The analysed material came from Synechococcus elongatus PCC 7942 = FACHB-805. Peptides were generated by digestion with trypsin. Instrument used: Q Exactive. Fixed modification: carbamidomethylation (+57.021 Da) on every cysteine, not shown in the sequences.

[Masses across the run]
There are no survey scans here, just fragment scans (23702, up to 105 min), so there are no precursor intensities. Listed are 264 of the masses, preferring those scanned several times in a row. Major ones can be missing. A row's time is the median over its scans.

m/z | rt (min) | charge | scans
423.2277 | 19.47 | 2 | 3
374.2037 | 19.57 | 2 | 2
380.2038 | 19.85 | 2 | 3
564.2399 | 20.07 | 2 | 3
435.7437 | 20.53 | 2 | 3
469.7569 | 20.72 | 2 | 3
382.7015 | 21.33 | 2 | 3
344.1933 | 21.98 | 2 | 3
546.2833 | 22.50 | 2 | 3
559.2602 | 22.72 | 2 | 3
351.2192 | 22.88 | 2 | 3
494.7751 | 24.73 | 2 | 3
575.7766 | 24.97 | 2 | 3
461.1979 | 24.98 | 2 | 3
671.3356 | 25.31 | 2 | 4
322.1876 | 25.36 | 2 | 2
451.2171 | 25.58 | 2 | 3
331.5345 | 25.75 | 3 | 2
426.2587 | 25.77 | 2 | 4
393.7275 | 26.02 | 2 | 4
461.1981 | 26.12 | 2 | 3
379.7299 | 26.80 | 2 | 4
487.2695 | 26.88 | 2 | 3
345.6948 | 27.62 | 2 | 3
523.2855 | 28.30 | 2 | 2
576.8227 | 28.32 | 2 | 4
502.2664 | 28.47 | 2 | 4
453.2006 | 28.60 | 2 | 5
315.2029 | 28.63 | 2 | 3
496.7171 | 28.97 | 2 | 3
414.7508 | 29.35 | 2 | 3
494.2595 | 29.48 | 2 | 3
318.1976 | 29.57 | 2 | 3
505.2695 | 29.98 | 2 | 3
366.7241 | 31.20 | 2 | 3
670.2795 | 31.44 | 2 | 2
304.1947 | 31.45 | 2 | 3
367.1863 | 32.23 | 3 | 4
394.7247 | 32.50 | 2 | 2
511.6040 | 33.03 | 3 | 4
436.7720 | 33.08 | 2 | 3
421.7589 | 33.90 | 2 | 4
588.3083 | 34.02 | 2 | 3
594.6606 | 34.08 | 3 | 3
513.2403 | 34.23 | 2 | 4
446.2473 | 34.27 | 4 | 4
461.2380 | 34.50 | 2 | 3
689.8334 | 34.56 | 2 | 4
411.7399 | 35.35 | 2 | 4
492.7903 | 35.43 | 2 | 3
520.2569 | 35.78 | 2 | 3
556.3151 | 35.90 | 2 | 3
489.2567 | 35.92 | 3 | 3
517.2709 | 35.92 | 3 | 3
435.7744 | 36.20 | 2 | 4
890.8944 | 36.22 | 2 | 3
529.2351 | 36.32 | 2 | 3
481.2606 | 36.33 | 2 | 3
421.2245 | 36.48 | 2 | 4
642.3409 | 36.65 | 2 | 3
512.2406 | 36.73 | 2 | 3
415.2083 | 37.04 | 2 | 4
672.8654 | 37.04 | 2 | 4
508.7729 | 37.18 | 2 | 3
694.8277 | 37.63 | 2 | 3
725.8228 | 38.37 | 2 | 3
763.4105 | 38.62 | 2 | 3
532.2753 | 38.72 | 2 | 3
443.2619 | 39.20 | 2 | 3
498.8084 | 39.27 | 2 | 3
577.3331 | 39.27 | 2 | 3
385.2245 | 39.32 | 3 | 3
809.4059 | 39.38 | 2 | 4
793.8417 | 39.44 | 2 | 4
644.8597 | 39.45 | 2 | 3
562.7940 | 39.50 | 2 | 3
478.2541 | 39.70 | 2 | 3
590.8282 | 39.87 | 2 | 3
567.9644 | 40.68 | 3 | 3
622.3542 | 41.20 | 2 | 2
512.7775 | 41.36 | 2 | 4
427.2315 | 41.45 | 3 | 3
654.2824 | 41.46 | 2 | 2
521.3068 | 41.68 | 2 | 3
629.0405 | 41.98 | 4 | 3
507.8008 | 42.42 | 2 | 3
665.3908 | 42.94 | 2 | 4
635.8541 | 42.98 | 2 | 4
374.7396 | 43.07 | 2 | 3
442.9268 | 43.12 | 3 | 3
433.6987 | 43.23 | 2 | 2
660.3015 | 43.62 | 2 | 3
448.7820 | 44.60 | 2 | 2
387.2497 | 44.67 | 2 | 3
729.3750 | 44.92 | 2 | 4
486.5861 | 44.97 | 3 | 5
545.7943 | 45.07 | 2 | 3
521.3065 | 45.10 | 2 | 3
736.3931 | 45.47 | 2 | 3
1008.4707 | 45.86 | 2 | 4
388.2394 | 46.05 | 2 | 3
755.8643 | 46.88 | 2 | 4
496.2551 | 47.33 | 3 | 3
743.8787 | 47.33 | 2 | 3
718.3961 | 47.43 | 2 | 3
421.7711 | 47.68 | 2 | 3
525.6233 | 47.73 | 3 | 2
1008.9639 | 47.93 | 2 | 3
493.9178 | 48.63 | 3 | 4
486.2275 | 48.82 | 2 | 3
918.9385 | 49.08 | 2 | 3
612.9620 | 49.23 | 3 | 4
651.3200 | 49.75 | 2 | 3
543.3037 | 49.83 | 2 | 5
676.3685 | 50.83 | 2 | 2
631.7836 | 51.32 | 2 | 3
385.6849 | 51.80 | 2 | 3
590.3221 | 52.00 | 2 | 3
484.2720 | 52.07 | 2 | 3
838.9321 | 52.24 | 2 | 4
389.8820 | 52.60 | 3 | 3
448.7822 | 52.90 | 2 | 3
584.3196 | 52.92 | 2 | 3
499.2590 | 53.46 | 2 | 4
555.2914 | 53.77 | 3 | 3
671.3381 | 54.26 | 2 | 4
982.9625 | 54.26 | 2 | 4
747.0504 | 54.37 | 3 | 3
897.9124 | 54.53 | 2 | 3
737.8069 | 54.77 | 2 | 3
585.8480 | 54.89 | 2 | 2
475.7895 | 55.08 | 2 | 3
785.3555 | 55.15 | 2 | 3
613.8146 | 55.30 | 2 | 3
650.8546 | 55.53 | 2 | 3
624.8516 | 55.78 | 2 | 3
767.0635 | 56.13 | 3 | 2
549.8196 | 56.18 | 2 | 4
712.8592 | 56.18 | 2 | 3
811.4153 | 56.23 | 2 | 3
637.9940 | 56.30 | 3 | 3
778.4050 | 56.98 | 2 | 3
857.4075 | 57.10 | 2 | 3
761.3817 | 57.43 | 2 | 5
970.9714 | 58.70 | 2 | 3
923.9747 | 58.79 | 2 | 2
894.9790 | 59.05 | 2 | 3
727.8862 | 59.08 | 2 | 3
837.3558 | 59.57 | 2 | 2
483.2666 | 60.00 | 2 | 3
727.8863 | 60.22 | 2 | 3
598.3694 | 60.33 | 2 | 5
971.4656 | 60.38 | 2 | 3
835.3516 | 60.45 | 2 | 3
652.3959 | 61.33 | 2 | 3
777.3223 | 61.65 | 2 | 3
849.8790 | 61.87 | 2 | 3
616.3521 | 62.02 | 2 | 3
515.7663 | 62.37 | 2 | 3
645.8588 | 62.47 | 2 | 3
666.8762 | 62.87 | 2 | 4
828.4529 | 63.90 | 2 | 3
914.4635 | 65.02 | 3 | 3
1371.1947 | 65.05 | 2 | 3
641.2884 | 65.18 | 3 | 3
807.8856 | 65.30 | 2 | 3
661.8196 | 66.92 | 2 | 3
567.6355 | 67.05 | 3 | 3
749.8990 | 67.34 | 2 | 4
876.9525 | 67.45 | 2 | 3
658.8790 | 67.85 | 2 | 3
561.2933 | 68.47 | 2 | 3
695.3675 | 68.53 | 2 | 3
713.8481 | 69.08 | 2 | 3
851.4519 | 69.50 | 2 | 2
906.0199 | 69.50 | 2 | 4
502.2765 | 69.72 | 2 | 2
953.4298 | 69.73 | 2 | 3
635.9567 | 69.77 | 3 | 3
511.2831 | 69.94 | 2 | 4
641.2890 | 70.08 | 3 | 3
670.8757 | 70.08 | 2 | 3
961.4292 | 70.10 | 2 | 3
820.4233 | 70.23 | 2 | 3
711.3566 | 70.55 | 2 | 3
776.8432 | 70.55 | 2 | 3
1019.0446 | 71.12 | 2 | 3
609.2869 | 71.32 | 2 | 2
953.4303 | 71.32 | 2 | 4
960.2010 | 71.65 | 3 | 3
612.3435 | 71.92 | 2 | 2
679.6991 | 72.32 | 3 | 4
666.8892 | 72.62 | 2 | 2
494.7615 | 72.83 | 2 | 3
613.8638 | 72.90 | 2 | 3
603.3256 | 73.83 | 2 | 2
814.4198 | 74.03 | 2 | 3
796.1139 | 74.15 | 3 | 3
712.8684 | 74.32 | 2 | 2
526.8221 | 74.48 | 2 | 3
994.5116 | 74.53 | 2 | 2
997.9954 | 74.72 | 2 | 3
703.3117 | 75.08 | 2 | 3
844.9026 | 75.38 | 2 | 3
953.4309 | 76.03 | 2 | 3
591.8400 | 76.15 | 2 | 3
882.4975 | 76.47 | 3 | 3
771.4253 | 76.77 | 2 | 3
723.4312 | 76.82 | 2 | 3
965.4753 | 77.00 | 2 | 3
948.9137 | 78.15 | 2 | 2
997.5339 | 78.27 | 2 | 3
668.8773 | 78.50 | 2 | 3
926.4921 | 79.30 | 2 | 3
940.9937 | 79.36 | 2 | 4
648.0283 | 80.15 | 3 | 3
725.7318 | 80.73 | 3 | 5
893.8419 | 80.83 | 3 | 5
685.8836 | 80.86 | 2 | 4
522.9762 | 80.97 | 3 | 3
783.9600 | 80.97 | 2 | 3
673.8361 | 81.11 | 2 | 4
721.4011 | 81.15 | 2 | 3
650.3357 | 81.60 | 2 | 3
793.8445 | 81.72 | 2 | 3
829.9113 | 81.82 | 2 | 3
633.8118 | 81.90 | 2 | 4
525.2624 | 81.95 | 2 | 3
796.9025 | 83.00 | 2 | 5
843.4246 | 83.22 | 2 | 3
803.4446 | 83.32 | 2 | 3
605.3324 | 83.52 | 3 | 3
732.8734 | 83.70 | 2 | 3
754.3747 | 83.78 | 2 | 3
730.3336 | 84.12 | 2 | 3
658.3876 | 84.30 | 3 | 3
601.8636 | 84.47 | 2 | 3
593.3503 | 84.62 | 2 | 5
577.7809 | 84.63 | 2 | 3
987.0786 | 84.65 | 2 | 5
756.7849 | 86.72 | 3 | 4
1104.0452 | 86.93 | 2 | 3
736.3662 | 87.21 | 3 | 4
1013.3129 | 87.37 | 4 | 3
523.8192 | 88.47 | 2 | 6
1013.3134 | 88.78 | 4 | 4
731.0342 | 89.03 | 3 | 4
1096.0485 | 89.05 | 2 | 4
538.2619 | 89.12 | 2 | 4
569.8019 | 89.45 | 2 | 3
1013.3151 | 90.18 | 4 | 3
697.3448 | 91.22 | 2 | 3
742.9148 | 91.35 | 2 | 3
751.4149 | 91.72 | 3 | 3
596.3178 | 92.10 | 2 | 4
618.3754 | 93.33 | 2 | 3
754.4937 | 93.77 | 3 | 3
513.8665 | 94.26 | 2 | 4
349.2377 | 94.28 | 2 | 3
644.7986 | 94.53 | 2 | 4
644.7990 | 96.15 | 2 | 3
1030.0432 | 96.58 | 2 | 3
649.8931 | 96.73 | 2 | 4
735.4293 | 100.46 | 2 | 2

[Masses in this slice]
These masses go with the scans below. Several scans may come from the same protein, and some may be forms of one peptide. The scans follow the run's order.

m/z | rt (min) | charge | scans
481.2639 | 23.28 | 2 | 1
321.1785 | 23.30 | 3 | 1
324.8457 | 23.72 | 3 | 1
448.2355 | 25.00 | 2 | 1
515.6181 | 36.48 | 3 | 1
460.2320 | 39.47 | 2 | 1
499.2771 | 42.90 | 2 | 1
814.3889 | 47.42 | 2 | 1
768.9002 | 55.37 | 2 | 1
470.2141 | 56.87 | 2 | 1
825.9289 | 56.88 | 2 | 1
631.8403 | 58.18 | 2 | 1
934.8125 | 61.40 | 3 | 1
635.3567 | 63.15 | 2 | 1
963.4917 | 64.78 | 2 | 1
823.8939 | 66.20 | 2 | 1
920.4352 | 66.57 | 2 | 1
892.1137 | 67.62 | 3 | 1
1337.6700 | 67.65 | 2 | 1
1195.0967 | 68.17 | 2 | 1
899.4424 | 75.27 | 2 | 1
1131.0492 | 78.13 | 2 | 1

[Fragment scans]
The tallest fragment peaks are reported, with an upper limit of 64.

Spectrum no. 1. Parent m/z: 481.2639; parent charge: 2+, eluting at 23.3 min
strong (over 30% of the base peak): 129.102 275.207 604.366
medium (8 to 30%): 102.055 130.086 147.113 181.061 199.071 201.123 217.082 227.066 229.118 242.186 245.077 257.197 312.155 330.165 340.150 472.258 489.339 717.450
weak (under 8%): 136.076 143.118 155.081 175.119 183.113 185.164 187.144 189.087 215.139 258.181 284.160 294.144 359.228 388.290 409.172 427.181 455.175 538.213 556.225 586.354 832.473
Fragment ions:
ion	m/z
y1	147.113
y2	275.207
y3	388.290
y4	489.339
y5	604.366
y6	717.450
y6 2+	359.228
y7	832.473
b2	245.077
y1-H2O	129.102
y1-NH3	130.086
y2-H2O	257.197
y2-NH3	258.181
y5-H2O	586.354
b2-H2O	227.066
b3-H2O	340.150
b4-H2O	455.175
b5-H2O	556.225
a1	102.055
a2	217.082
a3	330.165
precursor-H2O 2+	472.258
TL-CO internal	187.144
DL-CO internal	201.123
TL internal	215.139
DL internal	229.118
LK internal	242.186
Peptide matches:
#1 EDLDTLKK (secure)
Protein: Probable porin major outer membrane protein (Synpcc7942_1635, Q31MQ4)

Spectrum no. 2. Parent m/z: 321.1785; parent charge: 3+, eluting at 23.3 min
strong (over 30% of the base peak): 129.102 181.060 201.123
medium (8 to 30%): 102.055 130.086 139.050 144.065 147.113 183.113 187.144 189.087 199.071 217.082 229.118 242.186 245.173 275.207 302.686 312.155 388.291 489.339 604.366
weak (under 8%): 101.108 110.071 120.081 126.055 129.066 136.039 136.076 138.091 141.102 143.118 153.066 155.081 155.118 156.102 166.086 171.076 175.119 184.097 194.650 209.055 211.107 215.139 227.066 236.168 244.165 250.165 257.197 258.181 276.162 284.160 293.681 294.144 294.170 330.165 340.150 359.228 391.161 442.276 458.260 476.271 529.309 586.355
The same neutral mass as scan 1, at another charge and at about the same time. Recurring here: that scan's y1, y2, y3, y4, y5 and y6 2+.
Fragment ions:
ion	m/z
y1	147.113
y2	275.207
y3	388.291
y3 2+	194.650
y4	489.339
y4 2+	245.173
y5	604.366
y5 2+	302.686
y6 2+	359.228
y1-H2O	129.102
y1-NH3	130.086
y2-H2O	257.197
y2-NH3	258.181
y4-H2O 2+	236.168
y5-H2O	586.355
y5-H2O 2+	293.681
y5-NH3 2+	294.170
b2-H2O	227.066
b3-H2O	340.150
a1	102.055
a2	217.082
a3	330.165
DTLK internal	458.260
imm K	101.108
Peptide matches:
#1 EDLDTLKK (secure)
Protein: Probable porin major outer membrane protein (Synpcc7942_1635, Q31MQ4)

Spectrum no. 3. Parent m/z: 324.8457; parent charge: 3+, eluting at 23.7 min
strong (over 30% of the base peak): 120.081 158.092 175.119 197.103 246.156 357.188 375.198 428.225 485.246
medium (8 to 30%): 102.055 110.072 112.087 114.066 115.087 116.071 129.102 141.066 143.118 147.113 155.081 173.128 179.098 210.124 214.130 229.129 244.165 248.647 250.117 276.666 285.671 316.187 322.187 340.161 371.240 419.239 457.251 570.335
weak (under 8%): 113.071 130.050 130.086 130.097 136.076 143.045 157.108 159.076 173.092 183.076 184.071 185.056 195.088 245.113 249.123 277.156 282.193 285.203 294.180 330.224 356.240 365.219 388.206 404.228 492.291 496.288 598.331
Fragment ions:
ion	m/z
y1	175.119
y2	246.156
y3	375.198
b2	214.130
b4	428.225
b5	485.246
b6	598.331
y1-H2O	157.108
y1-NH3	158.092
y2-NH3	229.129
y3-H2O	357.188
y3-H2O 2+	179.098
b2-NH3	197.103
a3	285.203
a5	457.251
a6	570.335
imm E	102.055
imm R-NH3	112.087
Peptide matches:
#1 GRVDGLEAR (secure)
Protein: Probable porin major outer membrane protein (Synpcc7942_1635, Q31MQ4)

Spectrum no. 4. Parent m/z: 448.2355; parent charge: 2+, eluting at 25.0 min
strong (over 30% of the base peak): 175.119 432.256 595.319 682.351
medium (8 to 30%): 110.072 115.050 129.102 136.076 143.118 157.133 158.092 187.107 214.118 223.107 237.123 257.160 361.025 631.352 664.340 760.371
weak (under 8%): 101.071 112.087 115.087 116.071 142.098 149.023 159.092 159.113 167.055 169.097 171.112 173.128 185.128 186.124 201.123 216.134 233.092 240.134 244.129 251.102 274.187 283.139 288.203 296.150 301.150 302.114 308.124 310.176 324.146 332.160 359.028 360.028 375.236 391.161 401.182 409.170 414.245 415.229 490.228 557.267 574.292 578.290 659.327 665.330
Fragment ions:
ion	m/z
y1	175.119
y2	274.187
y3	375.236
y4	432.256
y5	595.319
y6	682.351
b2	115.050
b3	214.118
b4	301.150
y1-NH3	158.092
y2-NH3	257.160
y4-H2O	414.245
y4-NH3	415.229
y5-NH3	578.290
y6-H2O	664.340
y6-NH3	665.330
b4-H2O	283.139
a3	186.124
VS-CO internal	159.113
VS-H2O internal	169.097
TV-CO internal	173.128
VS internal	187.107
TV internal	201.123
SY-CO internal	223.107
SY-H2O internal	233.092
GVS internal	244.129
SY internal	251.102
SYG internal	308.124
SYGT internal	409.170
imm R-NH3	112.087
imm Y	136.076
Peptide matches:
#1 GGVSYGTVR (secure)
Protein: Probable porin major outer membrane protein (Synpcc7942_1635, Q31MQ4)

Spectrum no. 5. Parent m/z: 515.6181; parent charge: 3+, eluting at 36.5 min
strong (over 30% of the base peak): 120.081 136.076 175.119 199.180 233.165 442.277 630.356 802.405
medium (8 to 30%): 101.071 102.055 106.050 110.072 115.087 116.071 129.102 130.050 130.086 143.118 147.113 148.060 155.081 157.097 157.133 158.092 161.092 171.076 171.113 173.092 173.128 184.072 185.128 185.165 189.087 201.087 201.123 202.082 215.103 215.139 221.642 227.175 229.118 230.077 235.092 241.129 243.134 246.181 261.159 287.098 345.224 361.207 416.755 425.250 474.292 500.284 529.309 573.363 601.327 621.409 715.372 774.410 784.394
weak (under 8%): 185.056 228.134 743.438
Fragment ions:
ion	m/z
y1	175.119
y3	345.224
y4	442.277
y4 2+	221.642
y5	529.309
y6	630.356
y7	743.438
b4	500.284
b5	601.327
b6	715.372
b7	802.405
y1-NH3	158.092
y4-NH3	425.250
b2-NH3	241.129
b7-H2O	784.394
a7	774.410
imm E	102.055
Peptide matches:
#1 TRLETNSITSPGLR (secure)
Protein: Probable porin major outer membrane protein (Synpcc7942_1635, Q31MQ4)

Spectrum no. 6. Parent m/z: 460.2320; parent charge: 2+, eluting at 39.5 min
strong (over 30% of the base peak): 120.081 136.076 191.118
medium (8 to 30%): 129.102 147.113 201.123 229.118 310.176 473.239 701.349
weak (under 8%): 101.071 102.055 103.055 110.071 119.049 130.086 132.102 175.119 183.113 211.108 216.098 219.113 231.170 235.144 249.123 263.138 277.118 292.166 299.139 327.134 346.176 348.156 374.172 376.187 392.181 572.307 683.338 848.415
Fragment ions:
ion	m/z
y1	147.113
y2	310.176
y3	473.239
y4	572.307
y5	701.349
y6	848.415
b2	219.113
b3	348.156
y1-H2O	129.102
y1-NH3	130.086
y2-H2O	292.166
y5-H2O	683.338
a2	191.118
EV-CO internal	201.123
EV-H2O internal	211.108
EV internal	229.118
VY-CO internal	235.144
FE-CO internal	249.123
VY internal	263.138
FE internal	277.118
YY-CO internal	299.139
YY internal	327.134
EVY-H2O internal	374.172
FEV internal	376.187
EVY internal	392.181
imm E	102.055
imm F	120.081
imm Y	136.076
Peptide matches:
#1 AFEVYYK (secure)
Protein: Probable porin major outer membrane protein (Synpcc7942_1635, Q31MQ4)

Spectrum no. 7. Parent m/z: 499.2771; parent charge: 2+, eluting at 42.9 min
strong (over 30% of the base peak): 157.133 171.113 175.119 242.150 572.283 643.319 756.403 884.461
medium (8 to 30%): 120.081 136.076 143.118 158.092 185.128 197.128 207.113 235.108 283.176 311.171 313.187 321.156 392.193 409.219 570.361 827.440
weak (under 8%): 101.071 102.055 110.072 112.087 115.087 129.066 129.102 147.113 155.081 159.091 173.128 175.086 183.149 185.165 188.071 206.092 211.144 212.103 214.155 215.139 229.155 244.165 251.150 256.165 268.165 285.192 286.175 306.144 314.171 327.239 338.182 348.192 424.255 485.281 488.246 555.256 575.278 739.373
Fragment ions:
ion	m/z
y1	175.119
y2	338.182
y3	409.219
y4	572.283
y5	643.319
y6	756.403
y7	827.440
y8	884.461
b2	171.113
b3	242.150
y1-NH3	158.092
y2-NH3	321.156
y3-NH3	392.193
y4-NH3	555.256
y6-NH3	739.373
a2	143.118
a3	214.155
GA-CO internal	101.071
GA internal	129.066
AL-CO internal	157.133
AL internal	185.128
AY-CO internal	207.113
AY internal	235.108
ALA internal	256.165
AYA internal	306.144
GALA internal	313.187
LAY internal	348.192
imm R-NH3	112.087
imm Y	136.076
Peptide matches:
#1 IGALAYAYR (secure)
Protein: Probable porin major outer membrane protein (Synpcc7942_1635, Q31MQ4)

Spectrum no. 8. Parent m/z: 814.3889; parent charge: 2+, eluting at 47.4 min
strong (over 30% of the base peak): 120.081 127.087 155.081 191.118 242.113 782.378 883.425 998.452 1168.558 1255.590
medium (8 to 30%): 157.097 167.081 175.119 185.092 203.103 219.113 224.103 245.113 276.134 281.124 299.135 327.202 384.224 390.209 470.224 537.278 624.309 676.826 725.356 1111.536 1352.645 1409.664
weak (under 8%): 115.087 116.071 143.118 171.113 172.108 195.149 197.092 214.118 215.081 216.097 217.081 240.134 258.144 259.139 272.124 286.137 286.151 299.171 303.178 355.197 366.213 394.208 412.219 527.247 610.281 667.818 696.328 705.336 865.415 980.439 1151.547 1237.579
Fragment ions:
ion	m/z
y1	175.119
y2	303.178
y3	390.209
y4	537.278
y5	624.309
y6	725.356
y7	782.378
y8	883.425
y9	998.452
y10	1111.536
y11	1168.558
y12	1255.590
y13	1352.645
y13 2+	676.826
y14	1409.664
y14 2+	705.336
b2	219.113
b3	276.134
y2-NH3	286.151
y8-H2O	865.415
y9-H2O	980.439
y12-H2O	1237.579
y13-H2O 2+	667.818
y14-H2O 2+	696.328
a2	191.118
GP-CO internal	127.087
GL-CO internal	143.118
GP internal	155.081
PS-CO internal	157.097
PS-H2O internal	167.081
GL internal	171.113
PS internal	185.092
SQ internal	216.097
DT internal	217.081
GPS-H2O internal	224.103
SGL-H2O internal	240.134
GPS internal	242.113
SGL internal	258.144
GPSG internal	299.135
PSGL internal	355.197
PSGLD internal	470.224
imm F	120.081
Peptide matches:
#1 AFGPSGLDTGTSFSQR (secure)
Protein: Probable porin major outer membrane protein (Synpcc7942_1635, Q31MQ4)

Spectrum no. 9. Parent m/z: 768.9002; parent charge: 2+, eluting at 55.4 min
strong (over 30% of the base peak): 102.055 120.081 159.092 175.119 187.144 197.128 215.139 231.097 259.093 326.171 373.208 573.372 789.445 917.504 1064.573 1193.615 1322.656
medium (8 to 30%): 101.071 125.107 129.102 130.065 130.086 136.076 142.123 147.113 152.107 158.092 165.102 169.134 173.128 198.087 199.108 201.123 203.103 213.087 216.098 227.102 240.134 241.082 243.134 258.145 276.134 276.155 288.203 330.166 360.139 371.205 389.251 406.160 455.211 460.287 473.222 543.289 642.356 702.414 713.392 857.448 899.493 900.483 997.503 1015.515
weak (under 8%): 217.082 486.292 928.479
Fragment ions:
ion	m/z
y1	175.119
y2	288.203
y3	389.251
y4	460.287
y5	573.372
y6	702.414
y7	789.445
y8	917.504
y9	1064.573
y10	1193.615
y11	1322.656
b2	215.139
b4	473.222
y1-NH3	158.092
y8-H2O	899.493
y8-NH3	900.483
b2-H2O	197.128
b3-H2O	326.171
b4-H2O	455.211
a2	187.144
QS-H2O internal	198.087
TE-CO internal	203.103
TE-H2O internal	213.087
QS internal	216.098
SE internal	217.082
TE internal	231.097
EE-H2O internal	241.082
EL internal	243.134
EE internal	259.093
FQ internal	276.134
SEL internal	330.166
TEE internal	360.139
EEF internal	406.160
imm Q	101.071
imm E	102.055
imm F	120.081
Peptide matches:
#1 LTEEFQSELATLR (secure)
Protein: Probable porin major outer membrane protein (Synpcc7942_1635, Q31MQ4)
Likely co-fragmented peptide: RVDTAVASGASLEEAWSSIPEK [z=3] - y1 147.113, y2 276.155, b3 371.205, y3 373.208, y4 486.292, b5 543.289, b6 642.356, b7 713.392, b9 857.448, b10 928.479, b11 1015.515

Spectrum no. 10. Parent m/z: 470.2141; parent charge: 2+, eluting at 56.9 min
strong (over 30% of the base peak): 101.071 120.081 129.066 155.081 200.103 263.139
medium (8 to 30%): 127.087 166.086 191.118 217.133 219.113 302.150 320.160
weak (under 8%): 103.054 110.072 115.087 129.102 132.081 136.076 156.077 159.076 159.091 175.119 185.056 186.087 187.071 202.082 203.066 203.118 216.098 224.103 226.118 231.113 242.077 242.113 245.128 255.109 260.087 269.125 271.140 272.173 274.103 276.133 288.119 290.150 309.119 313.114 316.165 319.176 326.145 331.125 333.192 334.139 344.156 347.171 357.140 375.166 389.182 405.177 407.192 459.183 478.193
Fragment ions:
ion	m/z
y1	166.086
y2	263.139
y3	320.160
y4	407.192
b2	129.066
b3	200.103
b4	347.171
y2-H2O	245.128
y3-H2O	302.150
y4-H2O	389.182
a2	101.071
a4	319.176
GP-CO internal	127.087
GP internal	155.081
AD-CO internal	159.076
DS-H2O internal	185.056
AD internal	187.071
AF-CO internal	191.118
DS internal	203.066
AF internal	219.113
SGP-H2O internal	224.103
DSG-H2O internal	242.077
SGP internal	242.113
DSG internal	260.087
ADS internal	274.103
AAF internal	290.150
ADSG internal	331.125
FAD internal	334.139
DSGP internal	357.140
AFAD internal	405.177
imm F	120.081
Peptide matches:
#1 GAAFADSGPF (secure)
Protein: Probable porin major outer membrane protein (Synpcc7942_1635, Q31MQ4)

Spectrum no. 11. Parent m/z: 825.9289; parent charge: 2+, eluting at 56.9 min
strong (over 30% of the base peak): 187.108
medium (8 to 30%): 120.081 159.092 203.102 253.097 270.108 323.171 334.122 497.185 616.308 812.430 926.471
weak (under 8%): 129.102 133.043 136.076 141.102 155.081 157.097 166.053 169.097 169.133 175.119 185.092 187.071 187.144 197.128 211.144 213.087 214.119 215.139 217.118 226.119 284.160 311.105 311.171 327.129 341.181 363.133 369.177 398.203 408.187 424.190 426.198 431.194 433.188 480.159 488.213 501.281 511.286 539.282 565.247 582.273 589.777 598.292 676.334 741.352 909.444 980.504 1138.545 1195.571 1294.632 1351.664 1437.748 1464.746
Fragment ions:
ion	m/z
y2	187.108
b5	501.281
b6	616.308
b8	812.430
b9	926.471
b11	1138.545
b12	1195.571
b12 2+	598.292
b13	1294.632
b14	1351.664
b14 2+	676.334
b15	1464.746
b2-NH3	169.097
b8-NH3 2+	398.203
b9-NH3	909.444
b12-NH3 2+	589.777
GV-CO internal	129.102
GP internal	155.081
GV internal	157.097
PV-CO internal	169.133
DP-CO internal	185.092
PV internal	197.128
LP internal	211.144
DP internal	213.087
VN internal	214.119
GPA internal	226.119
PDG internal	270.108
PVN internal	311.171
NPD internal	327.129
PDGV internal	369.177
DPVN internal	426.198
PAFD internal	431.194
PDGVGL internal	539.282
imm F	120.081
Peptide matches:
#1 KGPAFDPVNPDGVGLPA (secure)
Protein: Probable porin major outer membrane protein (Synpcc7942_1635, Q31MQ4)

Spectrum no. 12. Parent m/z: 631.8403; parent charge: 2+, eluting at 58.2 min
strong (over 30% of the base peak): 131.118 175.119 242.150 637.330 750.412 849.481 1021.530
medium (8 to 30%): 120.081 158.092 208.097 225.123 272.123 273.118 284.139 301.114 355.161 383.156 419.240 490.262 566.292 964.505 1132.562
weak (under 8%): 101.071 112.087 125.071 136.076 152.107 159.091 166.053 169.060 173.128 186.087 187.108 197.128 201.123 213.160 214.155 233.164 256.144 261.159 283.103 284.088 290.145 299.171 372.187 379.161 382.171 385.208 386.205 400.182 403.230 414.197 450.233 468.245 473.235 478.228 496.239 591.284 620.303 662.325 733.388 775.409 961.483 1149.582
Fragment ions:
ion	m/z
y1	175.119
y2	290.145
y3	403.230
y4	490.262
y5	637.330
y6	750.412
y7	849.481
y8	964.505
y9	1021.530
y10	1149.582
b2	242.150
b3	299.171
b4	414.197
y1-NH3	158.092
y2-NH3	273.118
y3-NH3	386.205
y4-NH3	473.235
y5-NH3	620.303
y6-NH3	733.388
y10-NH3	1132.562
y10-H2O 2+	566.292
b2-NH3	225.123
b5-NH3	496.239
a2	214.155
SL-CO internal	173.128
QG internal	186.087
SL internal	201.123
VL internal	213.160
LF-CO internal	233.164
LF internal	261.159
GDV internal	272.123
QGD internal	301.114
GDVL internal	385.208
QGDV internal	400.182
imm Q	101.071
imm R-NH3	112.087
imm F	120.081
Peptide matches:
#1 LQGDVLFSLDR (secure)
Protein: Probable porin major outer membrane protein (Synpcc7942_1635, Q31MQ4)

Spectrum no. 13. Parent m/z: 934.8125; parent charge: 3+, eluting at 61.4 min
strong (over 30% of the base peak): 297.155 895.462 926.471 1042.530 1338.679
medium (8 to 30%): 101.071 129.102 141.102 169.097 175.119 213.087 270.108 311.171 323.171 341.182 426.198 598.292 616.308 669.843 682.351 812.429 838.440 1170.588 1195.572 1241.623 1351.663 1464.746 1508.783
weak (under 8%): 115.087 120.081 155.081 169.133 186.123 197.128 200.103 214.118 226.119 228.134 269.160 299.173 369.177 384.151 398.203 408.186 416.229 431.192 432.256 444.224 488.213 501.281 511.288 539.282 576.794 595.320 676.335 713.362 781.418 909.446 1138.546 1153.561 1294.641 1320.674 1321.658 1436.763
Against scan 11, this peptide measures about 1151.57 Da heavier. Recurring here: that scan's b9, b11, b12, b12 2+, b13, b14, b14 2+ and b15. Shifted by that mass: scan 11's y2 to 1338.679 (y13 here).
Fragment ions:
ion	m/z
y1	175.119
y4	432.256
y5	595.320
y6	682.351
y7	781.418
y8	838.440
y9	895.462
y10	1042.530
y11	1170.588
y12	1241.623
y13	1338.679
y13 2+	669.843
y15	1508.783
b2	186.123
b5	501.281
b6	616.308
b7	713.362
b8	812.429
b9	926.471
b11	1138.546
b12	1195.572
b12 2+	598.292
b13	1294.641
b14	1351.663
b14 2+	676.335
b15	1464.746
y11-NH3	1153.561
y11-H2O 2+	576.794
y13-H2O	1320.674
y13-NH3	1321.658
b2-NH3	169.097
b8-NH3 2+	398.203
b9-NH3	909.446
GP internal	155.081
PV-CO internal	169.133
PV internal	197.128
AQ internal	200.103
DP internal	213.087
VN internal	214.118
GPA internal	226.119
PDG internal	270.108
PAQ internal	297.155
PVN internal	311.171
PDGV internal	369.177
NPDG internal	384.151
DPVN internal	426.198
PAFD internal	431.192
PAQF internal	444.224
PDGVGL internal	539.282
imm Q	101.071
imm F	120.081
Peptide matches:
#1 KGPAFDPVNPDGVGLPAQFGGVSYGTVR (secure)
Protein: Probable porin major outer membrane protein (Synpcc7942_1635, Q31MQ4)

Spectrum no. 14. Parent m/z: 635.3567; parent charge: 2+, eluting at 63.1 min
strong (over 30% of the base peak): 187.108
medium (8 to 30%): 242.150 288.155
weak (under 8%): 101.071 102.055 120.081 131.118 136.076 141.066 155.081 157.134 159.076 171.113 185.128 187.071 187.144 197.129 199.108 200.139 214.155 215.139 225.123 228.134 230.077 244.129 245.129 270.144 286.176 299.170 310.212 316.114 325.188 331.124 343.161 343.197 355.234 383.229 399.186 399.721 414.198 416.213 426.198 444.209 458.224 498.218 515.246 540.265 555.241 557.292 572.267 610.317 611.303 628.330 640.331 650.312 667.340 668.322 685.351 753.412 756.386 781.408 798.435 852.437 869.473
Fragment ions:
ion	m/z
y2	187.108
y3	288.155
b2	242.150
b3	355.234
b6	685.351
b7	798.435
b8	869.473
y3-H2O	270.144
y4-H2O	383.229
b2-NH3	225.123
b6-H2O	667.340
b6-NH3	668.322
b7-NH3	781.408
a2	214.155
IA-CO internal	157.134
TP-CO internal	171.113
IA internal	185.128
LT-CO internal	187.144
LT-H2O internal	197.129
TP internal	199.108
NI-CO internal	200.139
LT internal	215.139
NI internal	228.134
DN internal	230.077
AIT internal	286.176
NIA internal	299.170
QLT-H2O internal	325.188
TDN internal	331.124
DNI internal	343.161
QLT internal	343.197
DNIA internal	414.198
LTDN internal	444.209
QLTD internal	458.224
imm Q	101.071
Peptide matches:
#1 LQLTDNIAITPA (secure)
Protein: Probable porin major outer membrane protein (Synpcc7942_1635, Q31MQ4)

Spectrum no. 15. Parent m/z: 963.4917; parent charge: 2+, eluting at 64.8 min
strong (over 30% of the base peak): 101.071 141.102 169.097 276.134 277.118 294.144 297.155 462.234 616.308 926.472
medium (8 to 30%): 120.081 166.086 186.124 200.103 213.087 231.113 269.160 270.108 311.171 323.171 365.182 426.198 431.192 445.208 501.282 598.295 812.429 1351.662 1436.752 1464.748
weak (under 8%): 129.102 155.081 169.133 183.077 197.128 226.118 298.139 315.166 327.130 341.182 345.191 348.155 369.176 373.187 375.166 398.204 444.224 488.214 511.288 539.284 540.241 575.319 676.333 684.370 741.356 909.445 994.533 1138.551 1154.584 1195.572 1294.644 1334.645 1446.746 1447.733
Compared with scan 11, this peptide measures about 275.13 Da heavier. The peaks in common include scan 11's b9, b11, b12, b12 2+, b13, b14, b14 2+ and b15. Moved by the same mass: scan 11's y2 to 462.234 (y4 here).
Fragment ions:
ion	m/z
y1	166.086
y2	294.144
y3	365.182
y4	462.234
y5	575.319
b2	186.124
b5	501.282
b6	616.308
b8	812.429
b9	926.472
b11	1138.551
b12	1195.572
b12 2+	598.295
b13	1294.644
b14	1351.662
b14 2+	676.333
b15	1464.748
y2-H2O	276.134
y2-NH3	277.118
y3-NH3	348.155
y4-H2O	444.224
y4-NH3	445.208
b2-NH3	169.097
b9-NH3	909.445
b14-NH3	1334.645
b15-H2O	1446.746
b15-NH3	1447.733
a15	1436.752
GP internal	155.081
PV-CO internal	169.133
PV internal	197.128
AQ internal	200.103
DP internal	213.087
GPA internal	226.118
PDG internal	270.108
PAQ internal	297.155
PVN internal	311.171
NPD internal	327.130
PDGV internal	369.176
GPAF internal	373.187
DPVN internal	426.198
PAFD internal	431.192
PDGVGL internal	539.284
imm Q	101.071
imm F	120.081
Peptide matches:
#1 KGPAFDPVNPDGVGLPAQF (secure)
Protein: Probable porin major outer membrane protein (Synpcc7942_1635, Q31MQ4)

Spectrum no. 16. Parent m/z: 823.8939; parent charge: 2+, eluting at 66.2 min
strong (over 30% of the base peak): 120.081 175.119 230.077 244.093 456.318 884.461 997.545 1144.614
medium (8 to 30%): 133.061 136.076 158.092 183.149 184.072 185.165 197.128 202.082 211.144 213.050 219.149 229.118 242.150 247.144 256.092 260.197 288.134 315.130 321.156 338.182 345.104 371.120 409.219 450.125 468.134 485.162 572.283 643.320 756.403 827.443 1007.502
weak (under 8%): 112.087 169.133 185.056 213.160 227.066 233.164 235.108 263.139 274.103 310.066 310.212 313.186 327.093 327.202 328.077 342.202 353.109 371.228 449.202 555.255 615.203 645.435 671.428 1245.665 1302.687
Relative to scan 7, this peptide measures about 649.23 Da heavier. Recurring here: that scan's y1, y2, y3, y4, y5, y6, y7 and y8.
Fragment ions:
ion	m/z
y1	175.119
y2	338.182
y3	409.219
y4	572.283
y5	643.320
y6	756.403
y7	827.443
y8	884.461
y9	997.545
y10	1144.614
y11	1245.665
y12	1302.687
b2	230.077
b3	345.104
y1-NH3	158.092
y2-NH3	321.156
y4-NH3	555.255
b2-NH3	213.050
b3-H2O	327.093
b3-NH3	328.077
b5-H2O	485.162
a2	202.082
AY internal	235.108
IGA internal	242.150
DGT-H2O internal	256.092
DGT internal	274.103
GALA internal	313.186
imm R-NH3	112.087
imm F	120.081
imm Y	136.076
Peptide matches:
#1 NDDGTFIGALAYAYR (secure)
Protein: Probable porin major outer membrane protein (Synpcc7942_1635, Q31MQ4)

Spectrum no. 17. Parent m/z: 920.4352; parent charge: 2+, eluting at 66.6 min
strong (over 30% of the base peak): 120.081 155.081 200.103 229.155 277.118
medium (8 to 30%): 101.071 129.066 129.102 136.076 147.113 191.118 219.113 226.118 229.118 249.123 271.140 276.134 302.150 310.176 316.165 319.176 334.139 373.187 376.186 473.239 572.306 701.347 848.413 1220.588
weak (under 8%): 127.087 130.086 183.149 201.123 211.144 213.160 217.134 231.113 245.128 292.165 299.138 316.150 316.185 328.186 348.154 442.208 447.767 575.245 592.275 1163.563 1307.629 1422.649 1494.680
Against scan 10, the neutral mass is about 900.44 Da heavier. The peaks in common include scan 10's b2 and b3. Shifted by that mass: that scan's y2 to 1163.563 (y9 here), y3 to 1220.588 (y10 here), y4 to 1307.629 (y11 here).
Fragment ions:
ion	m/z
y1	147.113
y2	310.176
y3	473.239
y4	572.306
y5	701.347
y6	848.413
y9	1163.563
y10	1220.588
y11	1307.629
y12	1422.649
b2	129.066
b3	200.103
y1-H2O	129.102
y1-NH3	130.086
y2-H2O	292.165
a2	101.071
GP-CO internal	127.087
GP internal	155.081
AF-CO internal	191.118
EV-CO internal	201.123
PF-CO internal	217.134
AF internal	219.113
EV internal	229.118
PF internal	245.128
FE-CO internal	249.123
FE internal	277.118
GPF internal	302.150
PFA internal	316.165
FAD internal	334.139
AFE internal	348.154
GPFA internal	373.187
FEV internal	376.186
PFAFE internal	592.275
imm F	120.081
imm Y	136.076
Peptide matches:
#1 GAAFADSGPFAFEVYYK (secure)
Protein: Probable porin major outer membrane protein (Synpcc7942_1635, Q31MQ4)

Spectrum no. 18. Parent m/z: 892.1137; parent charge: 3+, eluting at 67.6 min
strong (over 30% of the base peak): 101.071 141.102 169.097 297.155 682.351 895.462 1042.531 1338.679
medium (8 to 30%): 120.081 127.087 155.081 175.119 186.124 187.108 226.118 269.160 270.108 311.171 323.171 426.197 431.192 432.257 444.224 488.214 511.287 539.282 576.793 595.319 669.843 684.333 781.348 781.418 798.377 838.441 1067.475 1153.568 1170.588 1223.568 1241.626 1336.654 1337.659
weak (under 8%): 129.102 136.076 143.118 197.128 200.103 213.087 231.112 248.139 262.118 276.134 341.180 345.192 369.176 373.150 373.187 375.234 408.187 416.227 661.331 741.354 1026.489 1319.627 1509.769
Against scan 13, the neutral mass is about 128.10 Da lighter. Recurring here: that scan's y7, y8, y9, y10, y11, y12, y13 and y13 2+. Shifted by that mass: scan 13's b5 to 373.187 (b4 here), b6 to 488.214 (b5 here), b8 to 684.333 (b7 here), b9 to 798.377 (b8 here), b12 to 1067.475 (b11 here).
Fragment ions:
ion	m/z
y1	175.119
y3	375.234
y4	432.257
y5	595.319
y6	682.351
y7	781.418
y8	838.441
y9	895.462
y10	1042.531
y11	1170.588
y12	1241.626
y13	1338.679
y13 2+	669.843
b2	155.081
b3	226.118
b4	373.187
b5	488.214
b7	684.333
b8	798.377
b11	1067.475
b13	1223.568
b14	1336.654
y11-NH3	1153.568
y11-H2O 2+	576.793
y13-NH3 2+	661.331
b8-NH3	781.348
b14-NH3	1319.627
a2	127.087
a4	345.192
precursor 2+	1337.659
PA-CO internal	141.102
PA internal	169.097
VS internal	187.108
PV internal	197.128
AQ internal	200.103
DP internal	213.087
QF-CO internal	248.139
FGG internal	262.118
PDG internal	270.108
QF internal	276.134
PAQ internal	297.155
PVN internal	311.171
PDGV internal	369.176
DPVN internal	426.197
PAFD internal	431.192
PAQF internal	444.224
PDGVGL internal	539.282
imm Q	101.071
imm F	120.081
imm Y	136.076
Peptide matches:
#1 GPAFDPVNPDGVGLPAQFGGVSYGTVR (secure)
Protein: Probable porin major outer membrane protein (Synpcc7942_1635, Q31MQ4)

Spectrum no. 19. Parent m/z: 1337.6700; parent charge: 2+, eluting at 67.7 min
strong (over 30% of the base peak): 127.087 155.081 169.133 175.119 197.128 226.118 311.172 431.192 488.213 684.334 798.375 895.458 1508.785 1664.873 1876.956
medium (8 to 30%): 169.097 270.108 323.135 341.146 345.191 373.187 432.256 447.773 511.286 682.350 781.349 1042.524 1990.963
Same neutral mass as scan 18, in a different charge state and at about the same time. The peaks in common include scan 18's b5, b7, b8, y1, y4, y6, y9 and y10.
Fragment ions:
ion	m/z
y1	175.119
y4	432.256
y6	682.350
y9	895.458
y10	1042.524
y15	1508.785
y17	1664.873
y19	1876.956
b2	155.081
b3	226.118
b4	373.187
b5	488.213
b7	684.334
b8	798.375
b8-NH3	781.349
a2	127.087
a4	345.191
PA internal	169.097
PV-CO internal	169.133
PV internal	197.128
PDG internal	270.108
PVN internal	311.172
PAFD internal	431.192
Peptide matches:
#1 GPAFDPVNPDGVGLPAQFGGVSYGTVR (secure)
Protein: Probable porin major outer membrane protein (Synpcc7942_1635, Q31MQ4)

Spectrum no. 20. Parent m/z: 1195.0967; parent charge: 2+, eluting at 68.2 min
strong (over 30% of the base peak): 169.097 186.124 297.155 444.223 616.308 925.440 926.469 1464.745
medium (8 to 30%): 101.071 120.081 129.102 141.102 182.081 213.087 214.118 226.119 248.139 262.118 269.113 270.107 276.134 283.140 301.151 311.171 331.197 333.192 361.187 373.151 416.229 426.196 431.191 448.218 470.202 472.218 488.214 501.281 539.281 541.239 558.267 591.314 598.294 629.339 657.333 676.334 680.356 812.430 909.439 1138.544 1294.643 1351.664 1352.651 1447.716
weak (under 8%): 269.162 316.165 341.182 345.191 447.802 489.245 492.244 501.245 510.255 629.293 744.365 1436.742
Against scan 13, the neutral mass is about 413.24 Da lighter. The peaks in common include scan 13's b8, b9, b11, b12 2+, b13, b14, b14 2+ and b15. Shifted by that mass: that scan's y5 to 182.081 (y1 here), y6 to 269.113 (y2 here), y10 to 629.293 (y6 here), y13 to 925.440 (y9 here).
Fragment ions:
ion	m/z
y1	182.081
y2	269.113
y6	629.293
y9	925.440
b2	186.124
b5	501.281
b6	616.308
b8	812.430
b9	926.469
b11	1138.544
b12 2+	598.294
b13	1294.643
b14	1351.664
b14 2+	676.334
b15	1464.745
b2-NH3	169.097
b9-NH3	909.439
b15-NH3	1447.716
a15	1436.742
DP internal	213.087
VN internal	214.118
GPA internal	226.119
QF-CO internal	248.139
FGG internal	262.118
PDG internal	270.107
QF internal	276.134
PAQ internal	297.155
GGVS internal	301.151
PVN internal	311.171
PAF internal	316.165
FGGV internal	361.187
DPVN internal	426.196
PAFD internal	431.191
PAQF internal	444.223
PAQFG internal	501.245
PDGVGL internal	539.281
PAQFGG internal	558.267
imm Q	101.071
imm F	120.081
Peptide matches:
#1 KGPAFDPVNPDGVGLPAQFGGVSY (secure)
Protein: Probable porin major outer membrane protein (Synpcc7942_1635, Q31MQ4)

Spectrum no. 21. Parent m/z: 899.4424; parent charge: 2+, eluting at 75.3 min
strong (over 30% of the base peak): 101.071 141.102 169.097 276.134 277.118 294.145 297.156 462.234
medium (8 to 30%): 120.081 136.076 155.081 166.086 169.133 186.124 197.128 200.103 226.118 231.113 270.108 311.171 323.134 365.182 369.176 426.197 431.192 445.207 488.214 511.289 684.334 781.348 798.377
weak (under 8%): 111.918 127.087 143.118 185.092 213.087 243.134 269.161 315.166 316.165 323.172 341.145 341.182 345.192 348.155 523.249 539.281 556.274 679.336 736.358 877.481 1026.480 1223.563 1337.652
Against scan 15, the neutral mass is about 128.10 Da lighter. The peaks in common include scan 15's y1, y2, y3 and y4. Moved by the same mass: scan 15's b6 to 488.214 (b5 here), b8 to 684.334 (b7 here), b9 to 798.377 (b8 here), b14 to 1223.563 (b13 here).
Fragment ions:
ion	m/z
y1	166.086
y2	294.145
y3	365.182
y4	462.234
b2	155.081
b3	226.118
b5	488.214
b7	684.334
b8	798.377
b13	1223.563
y2-H2O	276.134
y2-NH3	277.118
y3-NH3	348.155
y4-NH3	445.207
b8-NH3	781.348
a2	127.087
PDG internal	270.108
PAQ internal	297.156
PVN internal	311.171
PAF internal	316.165
PDGV internal	369.176
DPVN internal	426.197
PAFD internal	431.192
PVNPD internal	523.249
PDGVGL internal	539.281
imm Q	101.071
imm F	120.081
Peptide matches:
#1 GPAFDPVNPDGVGLPAQF (secure)
Protein: Probable porin major outer membrane protein (Synpcc7942_1635, Q31MQ4)

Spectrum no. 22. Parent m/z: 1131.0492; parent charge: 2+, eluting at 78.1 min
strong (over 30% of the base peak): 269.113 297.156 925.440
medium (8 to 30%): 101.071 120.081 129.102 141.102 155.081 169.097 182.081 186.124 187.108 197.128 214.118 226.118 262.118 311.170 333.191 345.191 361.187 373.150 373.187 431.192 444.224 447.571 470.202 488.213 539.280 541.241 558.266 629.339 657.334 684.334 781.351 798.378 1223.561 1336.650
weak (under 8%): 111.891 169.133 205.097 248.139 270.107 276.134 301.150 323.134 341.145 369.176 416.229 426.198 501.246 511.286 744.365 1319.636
Against scan 20, the neutral mass is about 128.10 Da lighter. Shared peaks include that scan's y1, y2 and y9. Moved by the same mass: that scan's b5 to 373.187 (b4 here), b6 to 488.213 (b5 here), b8 to 684.334 (b7 here), b9 to 798.378 (b8 here), b14 to 1223.561 (b13 here).
Fragment ions:
ion	m/z
y1	182.081
y2	269.113
y9	925.440
b2	155.081
b3	226.118
b4	373.187
b5	488.213
b7	684.334
b8	798.378
b13	1223.561
b14	1336.650
b5-H2O	470.202
b8-NH3	781.351
b14-NH3	1319.636
a4	345.191
GVG internal	214.118
FGG internal	262.118
PDG internal	270.107
PAQ internal	297.156
GGVS internal	301.150
PVN internal	311.170
FGGV internal	361.187
PDGV internal	369.176
DPVN internal	426.198
PAFD internal	431.192
PAQF internal	444.224
PAQFG internal	501.246
PDGVGL internal	539.280
PAQFGG internal	558.266
imm Q	101.071
imm F	120.081
Peptide matches:
#1 GPAFDPVNPDGVGLPAQFGGVSY (probable)
Protein: Probable porin major outer membrane protein (Synpcc7942_1635, Q31MQ4)

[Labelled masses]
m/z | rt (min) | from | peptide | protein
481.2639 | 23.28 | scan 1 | EDLDTLKK | Probable porin major outer membrane protein (Q31MQ4)
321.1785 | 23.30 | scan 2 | EDLDTLKK | Probable porin major outer membrane protein (Q31MQ4)
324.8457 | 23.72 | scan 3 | GRVDGLEAR | Probable porin major outer membrane protein (Q31MQ4)
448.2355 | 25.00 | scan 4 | GGVSYGTVR | Probable porin major outer membrane protein (Q31MQ4)
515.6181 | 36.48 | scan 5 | TRLETNSITSPGLR | Probable porin major outer membrane protein (Q31MQ4)
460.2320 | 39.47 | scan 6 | AFEVYYK | Probable porin major outer membrane protein (Q31MQ4)
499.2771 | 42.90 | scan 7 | IGALAYAYR | Probable porin major outer membrane protein (Q31MQ4)
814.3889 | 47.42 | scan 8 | AFGPSGLDTGTSFSQR | Probable porin major outer membrane protein (Q31MQ4)
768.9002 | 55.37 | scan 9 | LTEEFQSELATLR | Probable porin major outer membrane protein (Q31MQ4)
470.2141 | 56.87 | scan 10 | GAAFADSGPF | Probable porin major outer membrane protein (Q31MQ4)
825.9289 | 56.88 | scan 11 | KGPAFDPVNPDGVGLPA | Probable porin major outer membrane protein (Q31MQ4)
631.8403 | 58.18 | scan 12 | LQGDVLFSLDR | Probable porin major outer membrane protein (Q31MQ4)
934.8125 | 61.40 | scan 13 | KGPAFDPVNPDGVGLPAQFGGVSYGTVR | Probable porin major outer membrane protein (Q31MQ4)
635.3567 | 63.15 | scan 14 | LQLTDNIAITPA | Probable porin major outer membrane protein (Q31MQ4)
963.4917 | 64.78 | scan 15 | KGPAFDPVNPDGVGLPAQF | Probable porin major outer membrane protein (Q31MQ4)
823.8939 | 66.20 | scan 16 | NDDGTFIGALAYAYR | Probable porin major outer membrane protein (Q31MQ4)
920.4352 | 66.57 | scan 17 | GAAFADSGPFAFEVYYK | Probable porin major outer membrane protein (Q31MQ4)
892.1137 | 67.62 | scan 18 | GPAFDPVNPDGVGLPAQFGGVSYGTVR | Probable porin major outer membrane protein (Q31MQ4)
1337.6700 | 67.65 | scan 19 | GPAFDPVNPDGVGLPAQFGGVSYGTVR | Probable porin major outer membrane protein (Q31MQ4)
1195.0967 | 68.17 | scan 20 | KGPAFDPVNPDGVGLPAQFGGVSY | Probable porin major outer membrane protein (Q31MQ4)
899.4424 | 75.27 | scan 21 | GPAFDPVNPDGVGLPAQF | Probable porin major outer membrane protein (Q31MQ4)
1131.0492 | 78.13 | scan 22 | GPAFDPVNPDGVGLPAQFGGVSY | Probable porin major outer membrane protein (Q31MQ4)

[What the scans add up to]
- Scans 1, 2, 3, 4, 5, 6, 7, 8, 9, 10, 11, 12, 13, 14, 15, 16, 17, 18, 19, 20, 21 and 22: 20 peptides of Probable porin major outer membrane protein (Synpcc7942_1635, Q31MQ4). These scans cover residues 116-145, 160-186, 203-216, 361-403 and 488-516 of its 548 residues.